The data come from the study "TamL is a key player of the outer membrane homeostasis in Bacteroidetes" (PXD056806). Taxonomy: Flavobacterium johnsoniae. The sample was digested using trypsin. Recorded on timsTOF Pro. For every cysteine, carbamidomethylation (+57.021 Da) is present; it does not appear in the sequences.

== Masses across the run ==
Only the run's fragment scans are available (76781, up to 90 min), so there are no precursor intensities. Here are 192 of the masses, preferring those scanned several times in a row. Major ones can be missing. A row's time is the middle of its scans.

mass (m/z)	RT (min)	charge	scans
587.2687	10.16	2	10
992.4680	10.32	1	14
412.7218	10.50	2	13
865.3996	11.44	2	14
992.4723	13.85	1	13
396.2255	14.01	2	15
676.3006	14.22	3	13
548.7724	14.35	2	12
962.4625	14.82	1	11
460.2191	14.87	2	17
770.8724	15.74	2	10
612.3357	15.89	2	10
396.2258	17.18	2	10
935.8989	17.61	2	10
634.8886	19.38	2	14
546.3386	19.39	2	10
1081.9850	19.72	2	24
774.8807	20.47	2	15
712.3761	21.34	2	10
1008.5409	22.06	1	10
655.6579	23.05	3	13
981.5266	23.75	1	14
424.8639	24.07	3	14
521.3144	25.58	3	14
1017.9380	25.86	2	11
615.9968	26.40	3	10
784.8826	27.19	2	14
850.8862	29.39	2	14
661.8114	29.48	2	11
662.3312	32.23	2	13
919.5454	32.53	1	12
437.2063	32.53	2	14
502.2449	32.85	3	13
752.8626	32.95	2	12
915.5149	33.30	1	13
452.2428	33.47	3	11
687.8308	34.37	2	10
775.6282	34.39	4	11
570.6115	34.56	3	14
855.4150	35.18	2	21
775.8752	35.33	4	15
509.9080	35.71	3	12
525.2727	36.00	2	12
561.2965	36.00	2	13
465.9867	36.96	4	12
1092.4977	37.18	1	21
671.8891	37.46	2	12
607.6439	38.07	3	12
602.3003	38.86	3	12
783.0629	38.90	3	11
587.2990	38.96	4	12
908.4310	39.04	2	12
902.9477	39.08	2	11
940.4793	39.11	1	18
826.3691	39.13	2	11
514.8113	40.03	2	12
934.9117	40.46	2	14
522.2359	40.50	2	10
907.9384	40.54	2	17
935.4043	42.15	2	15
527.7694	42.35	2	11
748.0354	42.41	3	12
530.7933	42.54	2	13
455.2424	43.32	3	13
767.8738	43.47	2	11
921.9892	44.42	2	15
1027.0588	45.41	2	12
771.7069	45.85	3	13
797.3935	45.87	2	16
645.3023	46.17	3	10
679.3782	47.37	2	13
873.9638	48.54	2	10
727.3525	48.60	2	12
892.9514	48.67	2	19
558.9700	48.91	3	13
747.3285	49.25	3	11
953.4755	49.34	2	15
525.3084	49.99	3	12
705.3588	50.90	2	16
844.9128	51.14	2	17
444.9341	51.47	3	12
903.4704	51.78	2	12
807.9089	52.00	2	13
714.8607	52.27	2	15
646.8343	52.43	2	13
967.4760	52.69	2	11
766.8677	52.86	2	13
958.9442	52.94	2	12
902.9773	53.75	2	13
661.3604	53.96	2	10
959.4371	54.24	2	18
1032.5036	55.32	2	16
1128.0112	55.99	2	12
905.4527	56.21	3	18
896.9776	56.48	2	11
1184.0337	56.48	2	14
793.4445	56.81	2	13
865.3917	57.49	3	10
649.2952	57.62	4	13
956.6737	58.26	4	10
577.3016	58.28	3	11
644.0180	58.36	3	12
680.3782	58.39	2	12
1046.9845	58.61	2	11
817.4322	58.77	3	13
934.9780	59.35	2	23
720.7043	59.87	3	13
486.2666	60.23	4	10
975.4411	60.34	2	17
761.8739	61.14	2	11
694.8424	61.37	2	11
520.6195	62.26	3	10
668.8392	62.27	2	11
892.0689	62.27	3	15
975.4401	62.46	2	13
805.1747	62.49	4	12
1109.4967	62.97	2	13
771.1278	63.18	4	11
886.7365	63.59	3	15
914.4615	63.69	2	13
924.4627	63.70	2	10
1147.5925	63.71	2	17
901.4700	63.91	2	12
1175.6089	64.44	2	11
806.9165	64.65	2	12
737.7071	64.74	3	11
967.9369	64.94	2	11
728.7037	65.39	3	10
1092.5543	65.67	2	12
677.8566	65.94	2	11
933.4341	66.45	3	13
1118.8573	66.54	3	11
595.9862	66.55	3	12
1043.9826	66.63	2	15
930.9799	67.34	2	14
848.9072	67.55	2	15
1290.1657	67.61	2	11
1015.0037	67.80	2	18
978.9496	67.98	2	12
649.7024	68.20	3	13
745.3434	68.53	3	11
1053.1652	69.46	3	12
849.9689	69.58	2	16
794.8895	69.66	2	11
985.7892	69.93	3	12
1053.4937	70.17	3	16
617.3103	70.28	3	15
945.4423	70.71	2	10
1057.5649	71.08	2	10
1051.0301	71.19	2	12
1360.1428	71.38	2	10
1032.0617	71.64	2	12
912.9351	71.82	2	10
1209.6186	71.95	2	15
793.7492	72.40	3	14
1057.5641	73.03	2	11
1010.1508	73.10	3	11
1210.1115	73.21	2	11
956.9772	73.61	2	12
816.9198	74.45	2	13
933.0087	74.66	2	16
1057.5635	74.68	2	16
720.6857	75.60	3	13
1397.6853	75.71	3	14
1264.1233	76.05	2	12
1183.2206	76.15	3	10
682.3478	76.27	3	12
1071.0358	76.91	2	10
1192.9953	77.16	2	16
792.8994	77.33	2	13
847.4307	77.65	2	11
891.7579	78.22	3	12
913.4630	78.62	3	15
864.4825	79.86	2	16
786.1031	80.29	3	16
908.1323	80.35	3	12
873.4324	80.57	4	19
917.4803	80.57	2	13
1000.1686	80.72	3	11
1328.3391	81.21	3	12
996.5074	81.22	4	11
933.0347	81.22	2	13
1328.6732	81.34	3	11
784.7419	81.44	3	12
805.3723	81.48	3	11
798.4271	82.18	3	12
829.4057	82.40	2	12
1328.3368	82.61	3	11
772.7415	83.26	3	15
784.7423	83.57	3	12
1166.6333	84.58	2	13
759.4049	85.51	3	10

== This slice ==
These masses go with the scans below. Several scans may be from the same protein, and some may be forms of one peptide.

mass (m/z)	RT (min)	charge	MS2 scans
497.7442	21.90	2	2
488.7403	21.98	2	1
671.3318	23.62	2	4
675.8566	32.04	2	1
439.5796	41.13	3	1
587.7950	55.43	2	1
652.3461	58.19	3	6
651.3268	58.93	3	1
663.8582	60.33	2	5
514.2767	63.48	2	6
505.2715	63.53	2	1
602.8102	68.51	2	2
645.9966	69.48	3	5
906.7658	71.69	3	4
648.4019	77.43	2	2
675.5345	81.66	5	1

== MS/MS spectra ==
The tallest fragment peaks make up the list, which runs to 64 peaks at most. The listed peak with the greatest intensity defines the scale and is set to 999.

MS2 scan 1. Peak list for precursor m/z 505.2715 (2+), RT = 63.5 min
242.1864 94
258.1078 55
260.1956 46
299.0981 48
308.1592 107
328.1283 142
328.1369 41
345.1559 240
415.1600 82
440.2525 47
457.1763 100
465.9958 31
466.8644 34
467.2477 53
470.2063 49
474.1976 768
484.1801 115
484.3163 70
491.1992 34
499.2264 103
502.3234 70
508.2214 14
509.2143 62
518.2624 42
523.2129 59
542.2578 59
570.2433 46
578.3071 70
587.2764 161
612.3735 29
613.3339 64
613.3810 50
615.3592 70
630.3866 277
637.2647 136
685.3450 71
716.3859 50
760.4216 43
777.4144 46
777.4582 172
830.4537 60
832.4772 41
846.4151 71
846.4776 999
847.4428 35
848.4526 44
Interpretation: YS(-h2o)FQELIK
Confidence: 0.90
Explained peaks: 260.1956: y(2), 502.3234: y(4), 630.3866: y(5), 777.4582: y(6), 846.4776: y(7), 508.2214: b(4), 637.2647: b(5), 242.1864: y(2)-H2O, 484.3163: y(4)-H2O, 612.3735: y(5)-H2O, 760.4216: y(6)-NH3, 491.1992: b(4)-NH3, 846.4151: b(7)-NH3, 345.1559: internal S(-h2o)FQ, 474.1976: internal S(-h2o)FQE, 518.2624: internal FQEL

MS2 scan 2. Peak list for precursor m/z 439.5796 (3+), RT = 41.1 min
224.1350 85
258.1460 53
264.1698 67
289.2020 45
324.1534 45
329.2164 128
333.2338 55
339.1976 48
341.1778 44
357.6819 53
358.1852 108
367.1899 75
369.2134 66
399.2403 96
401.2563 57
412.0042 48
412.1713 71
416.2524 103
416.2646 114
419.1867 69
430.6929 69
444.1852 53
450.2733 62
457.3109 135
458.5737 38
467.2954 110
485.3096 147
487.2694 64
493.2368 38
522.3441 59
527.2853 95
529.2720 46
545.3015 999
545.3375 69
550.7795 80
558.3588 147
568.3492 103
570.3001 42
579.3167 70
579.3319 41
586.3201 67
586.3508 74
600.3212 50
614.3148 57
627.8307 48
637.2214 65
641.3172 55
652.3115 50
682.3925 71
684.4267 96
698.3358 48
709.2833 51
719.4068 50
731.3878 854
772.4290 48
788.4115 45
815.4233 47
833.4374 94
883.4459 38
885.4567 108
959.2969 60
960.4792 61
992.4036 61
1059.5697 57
Interpretation: KVASVTWEQIR
Confidence: 0.90
Explained peaks: 416.2646: y(3), 545.3015: y(4), 731.3878: y(5), 485.3096: b(5), 586.3508: b(6), 772.4290: b(7), 399.2403: y(3)-NH3, 527.2853: y(4)-H2O, 357.6819: y(5)-NH3++, 586.3201: y(10)-NH3++, 369.2134: b(4)-NH3, 467.2954: b(5)-H2O, 568.3492: b(6)-H2O, 457.3109: a(5), 558.3588: a(6), 258.1460: internal VAS, 444.1852: internal WEQ

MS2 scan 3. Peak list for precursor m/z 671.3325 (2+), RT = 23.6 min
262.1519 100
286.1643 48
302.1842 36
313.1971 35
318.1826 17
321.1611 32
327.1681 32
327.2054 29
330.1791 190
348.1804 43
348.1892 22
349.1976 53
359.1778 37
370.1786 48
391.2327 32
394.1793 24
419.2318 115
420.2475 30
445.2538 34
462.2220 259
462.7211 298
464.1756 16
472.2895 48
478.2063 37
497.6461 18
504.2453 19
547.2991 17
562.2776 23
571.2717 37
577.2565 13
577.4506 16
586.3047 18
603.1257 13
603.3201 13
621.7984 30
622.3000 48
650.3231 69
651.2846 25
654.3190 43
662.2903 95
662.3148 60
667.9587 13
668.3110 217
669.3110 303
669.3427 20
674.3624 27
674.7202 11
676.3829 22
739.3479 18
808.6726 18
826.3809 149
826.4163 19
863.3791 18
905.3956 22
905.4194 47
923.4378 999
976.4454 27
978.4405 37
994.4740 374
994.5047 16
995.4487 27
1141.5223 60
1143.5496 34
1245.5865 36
Interpretation: VTFAPSAPGHDSR
Confidence: 0.99
Explained peaks: 262.1519: y(2), 668.3110: y(6), 739.3479: y(7), 370.1786: y(7)++, 826.3809: y(8), 923.4378: y(9), 462.2220: y(9)++, 994.4740: y(10), 1141.5223: y(11), 571.2717: y(11)++, 621.7984: y(12)++, 348.1892: b(3), 419.2318: b(4), 603.3201: b(6), 674.3624: b(7), 651.2846: y(6)-NH3, 905.4194: y(9)-H2O, 976.4454: y(10)-H2O, 562.2776: y(11)-H2O++, 330.1791: b(3)-H2O, 391.2327: a(4), 662.3148: precursor-H2O++, 327.1681: internal APSA, 462.7211: y(9)++ 13C

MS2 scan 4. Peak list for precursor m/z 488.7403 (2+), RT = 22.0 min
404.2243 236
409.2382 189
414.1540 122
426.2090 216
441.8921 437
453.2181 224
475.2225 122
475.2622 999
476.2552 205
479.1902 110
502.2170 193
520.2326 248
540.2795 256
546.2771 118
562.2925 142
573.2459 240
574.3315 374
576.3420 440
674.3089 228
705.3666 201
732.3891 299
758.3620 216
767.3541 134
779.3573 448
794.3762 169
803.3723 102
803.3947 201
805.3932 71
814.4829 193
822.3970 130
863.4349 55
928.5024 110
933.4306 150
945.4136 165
Interpretation: AMS(-h2o)MVAGTAR
Confidence: 0.85
Explained peaks: 404.2243: y(4), 475.2622: y(5), 574.3315: y(6), 705.3666: y(7), 453.2181: y(9)++, 502.2170: b(5), 573.2459: b(6)

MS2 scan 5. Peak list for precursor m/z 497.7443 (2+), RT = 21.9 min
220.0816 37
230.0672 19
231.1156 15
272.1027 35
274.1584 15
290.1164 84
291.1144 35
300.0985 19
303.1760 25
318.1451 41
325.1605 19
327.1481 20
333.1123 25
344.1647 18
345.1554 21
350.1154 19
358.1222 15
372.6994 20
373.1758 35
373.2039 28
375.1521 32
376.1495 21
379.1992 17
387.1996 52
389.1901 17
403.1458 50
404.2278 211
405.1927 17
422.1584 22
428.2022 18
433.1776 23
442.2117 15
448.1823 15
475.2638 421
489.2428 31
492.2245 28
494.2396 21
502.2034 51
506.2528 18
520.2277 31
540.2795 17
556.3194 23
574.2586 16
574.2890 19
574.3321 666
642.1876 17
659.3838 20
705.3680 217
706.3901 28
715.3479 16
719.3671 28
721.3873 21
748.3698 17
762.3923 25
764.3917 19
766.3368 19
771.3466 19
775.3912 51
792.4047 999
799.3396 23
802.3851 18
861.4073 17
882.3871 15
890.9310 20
Relative to scan 4, the neutral mass is about 18.01 Da heavier. Recurring here: scan 4's y(4), y(5), y(6) and y(7). Moved by the same mass: scan 4's b(5) to 520.2277.
Interpretation: AMSMVAGTAR
Confidence: 0.99
Explained peaks: 404.2278: y(4), 475.2638: y(5), 574.3321: y(6), 705.3680: y(7), 792.4047: y(8), 290.1164: b(3), 520.2277: b(5), 387.1996: y(4)-NH3, 556.3194: y(6)-H2O, 403.1458: b(4)-H2O, 231.1156: internal MV

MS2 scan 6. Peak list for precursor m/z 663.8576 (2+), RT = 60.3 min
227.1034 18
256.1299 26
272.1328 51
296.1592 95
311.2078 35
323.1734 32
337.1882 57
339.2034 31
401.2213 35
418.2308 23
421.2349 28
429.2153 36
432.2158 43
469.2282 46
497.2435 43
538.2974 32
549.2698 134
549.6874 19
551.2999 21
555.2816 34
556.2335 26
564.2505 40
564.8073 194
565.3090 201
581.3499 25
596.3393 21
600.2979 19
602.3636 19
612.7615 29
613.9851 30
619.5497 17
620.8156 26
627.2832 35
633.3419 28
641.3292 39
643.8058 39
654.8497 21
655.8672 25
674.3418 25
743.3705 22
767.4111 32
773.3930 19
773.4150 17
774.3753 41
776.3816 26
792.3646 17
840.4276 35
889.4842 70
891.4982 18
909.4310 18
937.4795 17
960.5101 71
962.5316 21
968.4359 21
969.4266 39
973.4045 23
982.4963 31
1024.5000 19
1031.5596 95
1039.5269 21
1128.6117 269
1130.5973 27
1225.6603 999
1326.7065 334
Interpretation: TPPAAVQLMEAAK
Confidence: 0.99
Explained peaks: 418.2308: y(4), 549.2698: y(5), 889.4842: y(8), 960.5101: y(9), 1031.5596: y(10), 1128.6117: y(11), 564.8073: y(11)++, 1225.6603: y(12), 296.1592: b(3), 323.1734: y(6)-NH3++, 773.3930: y(7)-NH3, 654.8497: precursor-H2O++, 1326.7065: precursor, 337.1882: internal PPAA, 339.2034: internal PAAV, 565.3090: y(11)++ 13C

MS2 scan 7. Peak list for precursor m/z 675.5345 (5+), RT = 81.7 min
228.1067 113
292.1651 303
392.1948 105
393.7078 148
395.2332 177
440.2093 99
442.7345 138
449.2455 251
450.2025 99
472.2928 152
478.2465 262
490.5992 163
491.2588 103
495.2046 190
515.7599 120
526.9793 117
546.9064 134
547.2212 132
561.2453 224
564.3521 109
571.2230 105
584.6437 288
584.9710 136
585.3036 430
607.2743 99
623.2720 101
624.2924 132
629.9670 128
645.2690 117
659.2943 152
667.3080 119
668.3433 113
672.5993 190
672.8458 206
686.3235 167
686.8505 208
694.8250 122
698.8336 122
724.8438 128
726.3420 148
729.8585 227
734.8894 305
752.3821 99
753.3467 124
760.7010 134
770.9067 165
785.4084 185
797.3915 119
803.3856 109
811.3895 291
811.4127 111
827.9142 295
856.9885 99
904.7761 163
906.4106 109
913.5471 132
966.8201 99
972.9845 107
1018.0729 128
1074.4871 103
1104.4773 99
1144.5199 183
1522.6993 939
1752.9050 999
Interpretation: YKWSVSGDREDAAGVPDAPSHFQHTAGLVFK via the M+1 peak
Confidence: 0.35
Explained peaks: 734.8894: y(13)++, 827.9142: y(15)++, 584.6437: y(16)+++, 292.1651: b(2), 478.2465: b(3), 1522.6993: b(14), 811.3895: b(15)++, 906.4106: b(8)-NH3, 753.3467: b(14)-NH3++

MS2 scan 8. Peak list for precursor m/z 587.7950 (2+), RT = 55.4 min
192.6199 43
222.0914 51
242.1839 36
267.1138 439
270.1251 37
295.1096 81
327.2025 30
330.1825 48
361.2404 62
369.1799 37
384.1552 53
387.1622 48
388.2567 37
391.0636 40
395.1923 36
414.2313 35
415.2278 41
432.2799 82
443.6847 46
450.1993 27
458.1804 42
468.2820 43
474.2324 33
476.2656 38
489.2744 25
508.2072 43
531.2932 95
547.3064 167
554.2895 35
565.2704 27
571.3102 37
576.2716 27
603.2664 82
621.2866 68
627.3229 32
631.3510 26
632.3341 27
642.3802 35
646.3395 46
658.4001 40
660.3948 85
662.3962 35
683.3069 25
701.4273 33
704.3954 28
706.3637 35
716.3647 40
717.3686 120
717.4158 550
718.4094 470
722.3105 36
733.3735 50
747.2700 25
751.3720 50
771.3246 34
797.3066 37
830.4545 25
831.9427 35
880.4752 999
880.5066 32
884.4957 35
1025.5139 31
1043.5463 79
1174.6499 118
Interpretation: MYYGIDATIK
Confidence: 0.99
Explained peaks: 361.2404: y(3), 432.2799: y(4), 547.3064: y(5), 660.3948: y(6), 717.4158: y(7), 880.4752: y(8), 1043.5463: y(9), 295.1096: b(2), 458.1804: b(3), 242.1839: y(2)-H2O, 642.3802: y(6)-H2O, 1025.5139: y(9)-H2O, 267.1138: a(2), 384.1552: internal YYG

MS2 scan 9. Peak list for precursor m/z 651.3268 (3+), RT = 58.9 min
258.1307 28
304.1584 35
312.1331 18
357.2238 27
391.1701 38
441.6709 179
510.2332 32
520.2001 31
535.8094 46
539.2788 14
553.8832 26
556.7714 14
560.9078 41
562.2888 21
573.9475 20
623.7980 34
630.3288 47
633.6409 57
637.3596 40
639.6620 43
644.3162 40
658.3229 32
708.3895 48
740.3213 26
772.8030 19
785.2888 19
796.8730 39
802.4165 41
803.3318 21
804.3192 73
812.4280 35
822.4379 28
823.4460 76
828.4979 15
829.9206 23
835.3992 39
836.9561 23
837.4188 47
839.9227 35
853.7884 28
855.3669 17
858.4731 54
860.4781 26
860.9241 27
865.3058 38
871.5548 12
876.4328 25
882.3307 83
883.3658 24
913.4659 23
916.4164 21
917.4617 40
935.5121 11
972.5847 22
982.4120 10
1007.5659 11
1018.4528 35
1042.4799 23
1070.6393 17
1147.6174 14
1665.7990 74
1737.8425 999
Interpretation: TIAEDKM(ox)PDLNAFTIEK
Confidence: 0.90
Explained peaks: 637.3596: y(5), 708.3895: y(6), 822.4379: y(7), 935.5121: y(8), 1147.6174: y(10), 1737.8425: y(15), 658.3229: b(12)++, 860.9241: y(15)-NH3++, 917.4617: y(16)-NH3++, 556.7714: b(10)-H2O++, 829.9206: b(15)-H2O++

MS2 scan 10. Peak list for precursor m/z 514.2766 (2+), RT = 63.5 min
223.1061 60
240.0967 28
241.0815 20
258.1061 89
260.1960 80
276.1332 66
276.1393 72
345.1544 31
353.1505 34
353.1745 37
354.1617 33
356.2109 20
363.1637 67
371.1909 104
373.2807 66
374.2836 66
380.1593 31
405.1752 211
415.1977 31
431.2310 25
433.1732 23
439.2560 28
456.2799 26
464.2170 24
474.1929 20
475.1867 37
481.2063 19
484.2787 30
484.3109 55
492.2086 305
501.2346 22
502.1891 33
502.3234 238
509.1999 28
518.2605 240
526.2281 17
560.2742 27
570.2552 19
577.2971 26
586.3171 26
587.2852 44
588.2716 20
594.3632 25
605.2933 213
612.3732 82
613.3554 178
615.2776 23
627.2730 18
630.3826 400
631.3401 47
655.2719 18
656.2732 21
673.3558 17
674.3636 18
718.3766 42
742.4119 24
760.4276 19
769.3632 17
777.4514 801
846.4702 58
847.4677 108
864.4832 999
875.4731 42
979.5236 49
Relative to scan 1, this peptide measures about 18.01 Da heavier. Recurring here: that scan's y(2), y(4), y(5) and y(6). Moved by the same mass: that scan's b(4) to 526.2281, b(5) to 655.2719, y(7) to 864.4832.
Interpretation: YSFQELIK
Confidence: 0.99
Explained peaks: 260.1960: y(2), 373.2807: y(3), 502.3234: y(4), 630.3826: y(5), 777.4514: y(6), 864.4832: y(7), 526.2281: b(4), 655.2719: b(5), 484.3109: y(4)-H2O, 612.3732: y(5)-H2O, 613.3554: y(5)-NH3, 760.4276: y(6)-NH3, 846.4702: y(7)-H2O, 380.1593: b(3)-H2O, 509.1999: b(4)-NH3, 223.1061: a(2), 627.2730: a(5), 240.0967: internal QE-H2O, 258.1061: internal QE, 276.1332: internal FQ, 345.1544: internal SFQ-H2O, 363.1637: internal SFQ, 371.1909: internal QEL, 405.1752: internal FQE, 484.2787: internal QELI, 492.2086: internal SFQE, 518.2605: internal FQEL

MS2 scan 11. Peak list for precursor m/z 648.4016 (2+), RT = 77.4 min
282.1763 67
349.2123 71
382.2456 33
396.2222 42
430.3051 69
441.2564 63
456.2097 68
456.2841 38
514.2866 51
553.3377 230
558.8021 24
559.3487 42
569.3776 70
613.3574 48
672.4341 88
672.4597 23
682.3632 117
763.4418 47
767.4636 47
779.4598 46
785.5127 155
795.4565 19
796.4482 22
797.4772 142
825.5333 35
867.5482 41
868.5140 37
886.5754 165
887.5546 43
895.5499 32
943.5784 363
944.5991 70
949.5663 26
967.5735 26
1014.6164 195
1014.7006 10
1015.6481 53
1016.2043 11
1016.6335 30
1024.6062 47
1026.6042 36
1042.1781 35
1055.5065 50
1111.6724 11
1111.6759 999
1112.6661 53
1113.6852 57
Interpretation: AIPAGTLIELVAK
Confidence: 0.99
Explained peaks: 430.3051: y(4), 559.3487: y(5), 672.4341: y(6), 785.5127: y(7), 886.5754: y(8), 943.5784: y(9), 1014.6164: y(10), 1111.6724: y(11), 282.1763: b(3), 553.3377: internal PAGTLI

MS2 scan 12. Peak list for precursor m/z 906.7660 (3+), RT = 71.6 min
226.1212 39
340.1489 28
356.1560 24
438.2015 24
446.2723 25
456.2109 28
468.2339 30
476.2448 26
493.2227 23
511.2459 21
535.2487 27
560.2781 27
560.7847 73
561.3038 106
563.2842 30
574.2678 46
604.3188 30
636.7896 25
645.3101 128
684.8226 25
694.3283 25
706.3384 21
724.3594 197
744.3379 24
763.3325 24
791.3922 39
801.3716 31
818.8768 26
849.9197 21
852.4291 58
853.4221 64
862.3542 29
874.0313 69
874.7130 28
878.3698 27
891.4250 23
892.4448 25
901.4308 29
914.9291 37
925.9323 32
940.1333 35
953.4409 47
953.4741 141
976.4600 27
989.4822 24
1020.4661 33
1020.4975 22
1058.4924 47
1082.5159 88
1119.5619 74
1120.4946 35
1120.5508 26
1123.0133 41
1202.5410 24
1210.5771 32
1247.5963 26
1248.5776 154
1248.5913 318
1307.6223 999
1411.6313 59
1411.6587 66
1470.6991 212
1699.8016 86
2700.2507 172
Interpretation: no peptide assigned
Some peaks fit a peptide that may have been co-isolated: LYAQQWTEVQYPQETQYDLTGR [z=3] - 446.2723: y(4), 724.3594: y(6), 953.4741: y(8), 1082.5159: y(9), 1210.5771: y(10), 1307.6223: y(11)

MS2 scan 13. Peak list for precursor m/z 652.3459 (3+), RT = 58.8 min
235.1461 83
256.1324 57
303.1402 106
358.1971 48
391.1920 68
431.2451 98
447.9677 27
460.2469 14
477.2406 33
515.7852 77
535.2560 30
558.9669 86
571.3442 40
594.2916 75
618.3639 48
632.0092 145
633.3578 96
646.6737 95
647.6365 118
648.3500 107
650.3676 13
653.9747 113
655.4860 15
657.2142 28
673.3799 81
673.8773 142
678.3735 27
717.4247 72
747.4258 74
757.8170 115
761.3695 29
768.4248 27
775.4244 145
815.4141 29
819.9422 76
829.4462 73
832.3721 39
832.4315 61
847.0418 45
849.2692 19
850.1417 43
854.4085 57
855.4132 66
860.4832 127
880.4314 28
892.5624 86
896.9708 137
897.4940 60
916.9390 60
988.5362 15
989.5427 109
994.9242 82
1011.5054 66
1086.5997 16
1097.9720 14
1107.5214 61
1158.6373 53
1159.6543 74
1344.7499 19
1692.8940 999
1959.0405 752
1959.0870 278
Interpretation: YVGSGFSVGLQGSVNKIDK
Confidence: 0.90
Explained peaks: 860.4832: y(8), 988.5362: y(9), 1158.6373: y(11), 1344.7499: y(13), 1692.8940: y(17), 854.4085: b(9), 358.1971: y(3)-NH3, 235.1461: a(2), 646.6737: precursor-NH3+++

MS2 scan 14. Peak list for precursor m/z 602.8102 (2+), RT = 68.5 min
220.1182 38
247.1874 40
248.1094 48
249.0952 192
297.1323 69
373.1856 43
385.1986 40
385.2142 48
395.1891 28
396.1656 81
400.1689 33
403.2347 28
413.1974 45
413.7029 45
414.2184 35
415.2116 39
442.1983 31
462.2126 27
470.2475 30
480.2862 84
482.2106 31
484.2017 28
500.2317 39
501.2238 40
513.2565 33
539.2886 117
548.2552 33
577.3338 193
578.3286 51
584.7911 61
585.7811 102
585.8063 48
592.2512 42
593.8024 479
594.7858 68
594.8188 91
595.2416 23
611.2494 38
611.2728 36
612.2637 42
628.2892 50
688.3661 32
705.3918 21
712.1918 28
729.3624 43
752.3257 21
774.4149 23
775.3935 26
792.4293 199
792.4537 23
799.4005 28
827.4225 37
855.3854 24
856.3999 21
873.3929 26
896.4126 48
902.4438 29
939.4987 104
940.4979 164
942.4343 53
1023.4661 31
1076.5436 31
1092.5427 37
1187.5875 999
Interpretation: QHFSQPFSVK
Confidence: 0.99
Explained peaks: 480.2862: y(4), 577.3338: y(5), 705.3918: y(6), 792.4293: y(7), 939.4987: y(8), 470.2475: y(8)++, 1076.5436: y(9), 413.1974: b(3), 500.2317: b(4), 628.2892: b(5), 688.3661: y(6)-NH3, 774.4149: y(7)-H2O, 775.3935: y(7)-NH3, 248.1094: b(2)-H2O, 249.0952: b(2)-NH3, 395.1891: b(3)-H2O, 396.1656: b(3)-NH3, 482.2106: b(4)-H2O, 611.2494: b(5)-NH3, 855.3854: b(7)-NH3, 942.4343: b(8)-NH3, 385.1986: a(3), 593.8024: precursor-H2O++

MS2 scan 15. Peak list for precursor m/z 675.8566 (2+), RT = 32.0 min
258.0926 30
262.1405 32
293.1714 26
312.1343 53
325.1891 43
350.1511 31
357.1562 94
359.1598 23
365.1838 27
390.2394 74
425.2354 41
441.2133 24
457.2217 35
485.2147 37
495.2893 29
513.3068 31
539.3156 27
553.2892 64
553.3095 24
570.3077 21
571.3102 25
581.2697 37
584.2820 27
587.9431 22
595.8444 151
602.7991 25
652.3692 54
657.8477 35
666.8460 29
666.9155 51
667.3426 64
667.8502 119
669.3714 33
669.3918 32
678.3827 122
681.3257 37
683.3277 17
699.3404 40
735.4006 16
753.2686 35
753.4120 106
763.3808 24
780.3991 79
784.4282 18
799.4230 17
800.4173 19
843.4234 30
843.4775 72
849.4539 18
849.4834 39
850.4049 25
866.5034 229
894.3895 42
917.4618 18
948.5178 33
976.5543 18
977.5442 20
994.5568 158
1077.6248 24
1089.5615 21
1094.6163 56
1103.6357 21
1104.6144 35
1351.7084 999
Interpretation: CPVQITVYKDK
Confidence: 0.99
Explained peaks: 262.1405: y(2), 390.2394: y(3), 553.2892: y(4), 652.3692: y(5), 753.4120: y(6), 866.5034: y(7), 994.5568: y(8), 595.8444: y(10)++, 258.0926: b(2), 357.1562: b(3), 485.2147: b(4), 699.3404: b(6), 1089.5615: b(9), 602.7991: b(10)++, 735.4006: y(6)-H2O, 849.4834: y(7)-NH3, 425.2354: y(7)-NH3++, 976.5543: y(8)-H2O, 977.5442: y(8)-NH3, 581.2697: b(5)-NH3, 681.3257: b(6)-H2O, 780.3991: b(7)-H2O, 457.2217: a(4), 666.8460: precursor-H2O++, 667.3426: precursor-NH3++, 325.1891: internal PVQ, 539.3156: internal PVQIT

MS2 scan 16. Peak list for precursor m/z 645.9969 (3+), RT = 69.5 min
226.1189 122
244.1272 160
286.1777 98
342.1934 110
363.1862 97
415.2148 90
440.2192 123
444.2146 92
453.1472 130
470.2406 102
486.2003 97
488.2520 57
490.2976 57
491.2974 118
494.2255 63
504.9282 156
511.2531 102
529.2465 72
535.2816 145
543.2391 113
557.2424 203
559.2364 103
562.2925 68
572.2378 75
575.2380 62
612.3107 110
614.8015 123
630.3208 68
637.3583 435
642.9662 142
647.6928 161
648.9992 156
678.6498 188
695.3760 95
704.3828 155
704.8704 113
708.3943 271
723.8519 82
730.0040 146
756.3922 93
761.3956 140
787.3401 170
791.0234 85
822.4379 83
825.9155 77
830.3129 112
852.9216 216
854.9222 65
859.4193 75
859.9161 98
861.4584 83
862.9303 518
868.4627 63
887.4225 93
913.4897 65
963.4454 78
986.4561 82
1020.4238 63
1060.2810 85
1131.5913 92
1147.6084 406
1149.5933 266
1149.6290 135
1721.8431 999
Compared with scan 9, the neutral mass is about 15.99 Da lighter. The peaks in common include scan 9's y(5), y(6), y(7) and y(10). Shifted by that mass: that scan's y(15) to 1721.8431.
Interpretation: TIAEDKMPDLNAFTIEK
Confidence: 0.99
Explained peaks: 637.3583: y(5), 708.3943: y(6), 822.4379: y(7), 1147.6084: y(10), 761.3956: y(13)++, 825.9155: y(14)++, 1721.8431: y(15), 286.1777: b(3), 415.2148: b(4), 614.8015: b(11)++, 723.8519: b(13)++, 852.9216: y(15)-NH3++, 440.2192: internal PDLN, 511.2531: internal PDLNA

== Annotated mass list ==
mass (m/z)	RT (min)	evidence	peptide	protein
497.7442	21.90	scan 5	AMSMVAGTAR	rplK
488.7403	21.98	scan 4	AMS(-h2o)MVAGTAR	rplK
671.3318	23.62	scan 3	VTFAPSAPGHDSR	OmpA/MotB domain protein (A5FM39)
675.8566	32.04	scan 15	CPVQITVYKDK	rplK
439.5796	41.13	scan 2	KVASVTWEQIR	rplK
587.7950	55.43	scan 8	MYYGIDATIK	OmpA/MotB domain protein (A5FM39)
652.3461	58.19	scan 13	YVGSGFSVGLQGSVNKIDK	OmpA/MotB domain protein (A5FM39)
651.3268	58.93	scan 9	TIAEDKM(ox)PDLNAFTIEK	rplK
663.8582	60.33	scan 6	TPPAAVQLMEAAK	rplK
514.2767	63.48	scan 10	YSFQELIK	OmpA/MotB domain protein (A5FM39)
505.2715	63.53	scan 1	YS(-h2o)FQELIK	OmpA/MotB domain protein (A5FM39)
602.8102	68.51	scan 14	QHFSQPFSVK	OmpA/MotB domain protein (A5FM39)
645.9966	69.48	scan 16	TIAEDKMPDLNAFTIEK	rplK
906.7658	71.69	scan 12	unlabelled	-
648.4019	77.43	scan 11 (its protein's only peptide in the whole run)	AIPAGTLIELVAK	Acyl-CoA hydrolase (A0A1M7CGR0) (rests on one peptide)
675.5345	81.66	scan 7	YKWSVSGDREDAAGVPDAPSHFQHTAGLVFK via the M+1 peak (only a guess)	OmpA/MotB domain protein (A5FM39), if the peptide is right

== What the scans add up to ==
- Scans 1, 3, 8, 10, 13 and 14: 5 peptides of OmpA/MotB domain protein (Fjoh_0697, A5FM39). These scans cover residues 52-61, 78-96, 98-110 and 121-138 of its 487 residues. Scan 7 may belong here too.
- Scans 2, 4, 5, 6, 9, 15 and 16: 5 peptides of Large ribosomal subunit protein uL11 (rplK, A5FIK2). These scans cover residues 54-64, 72-84 and 96-133 of its 145 residues.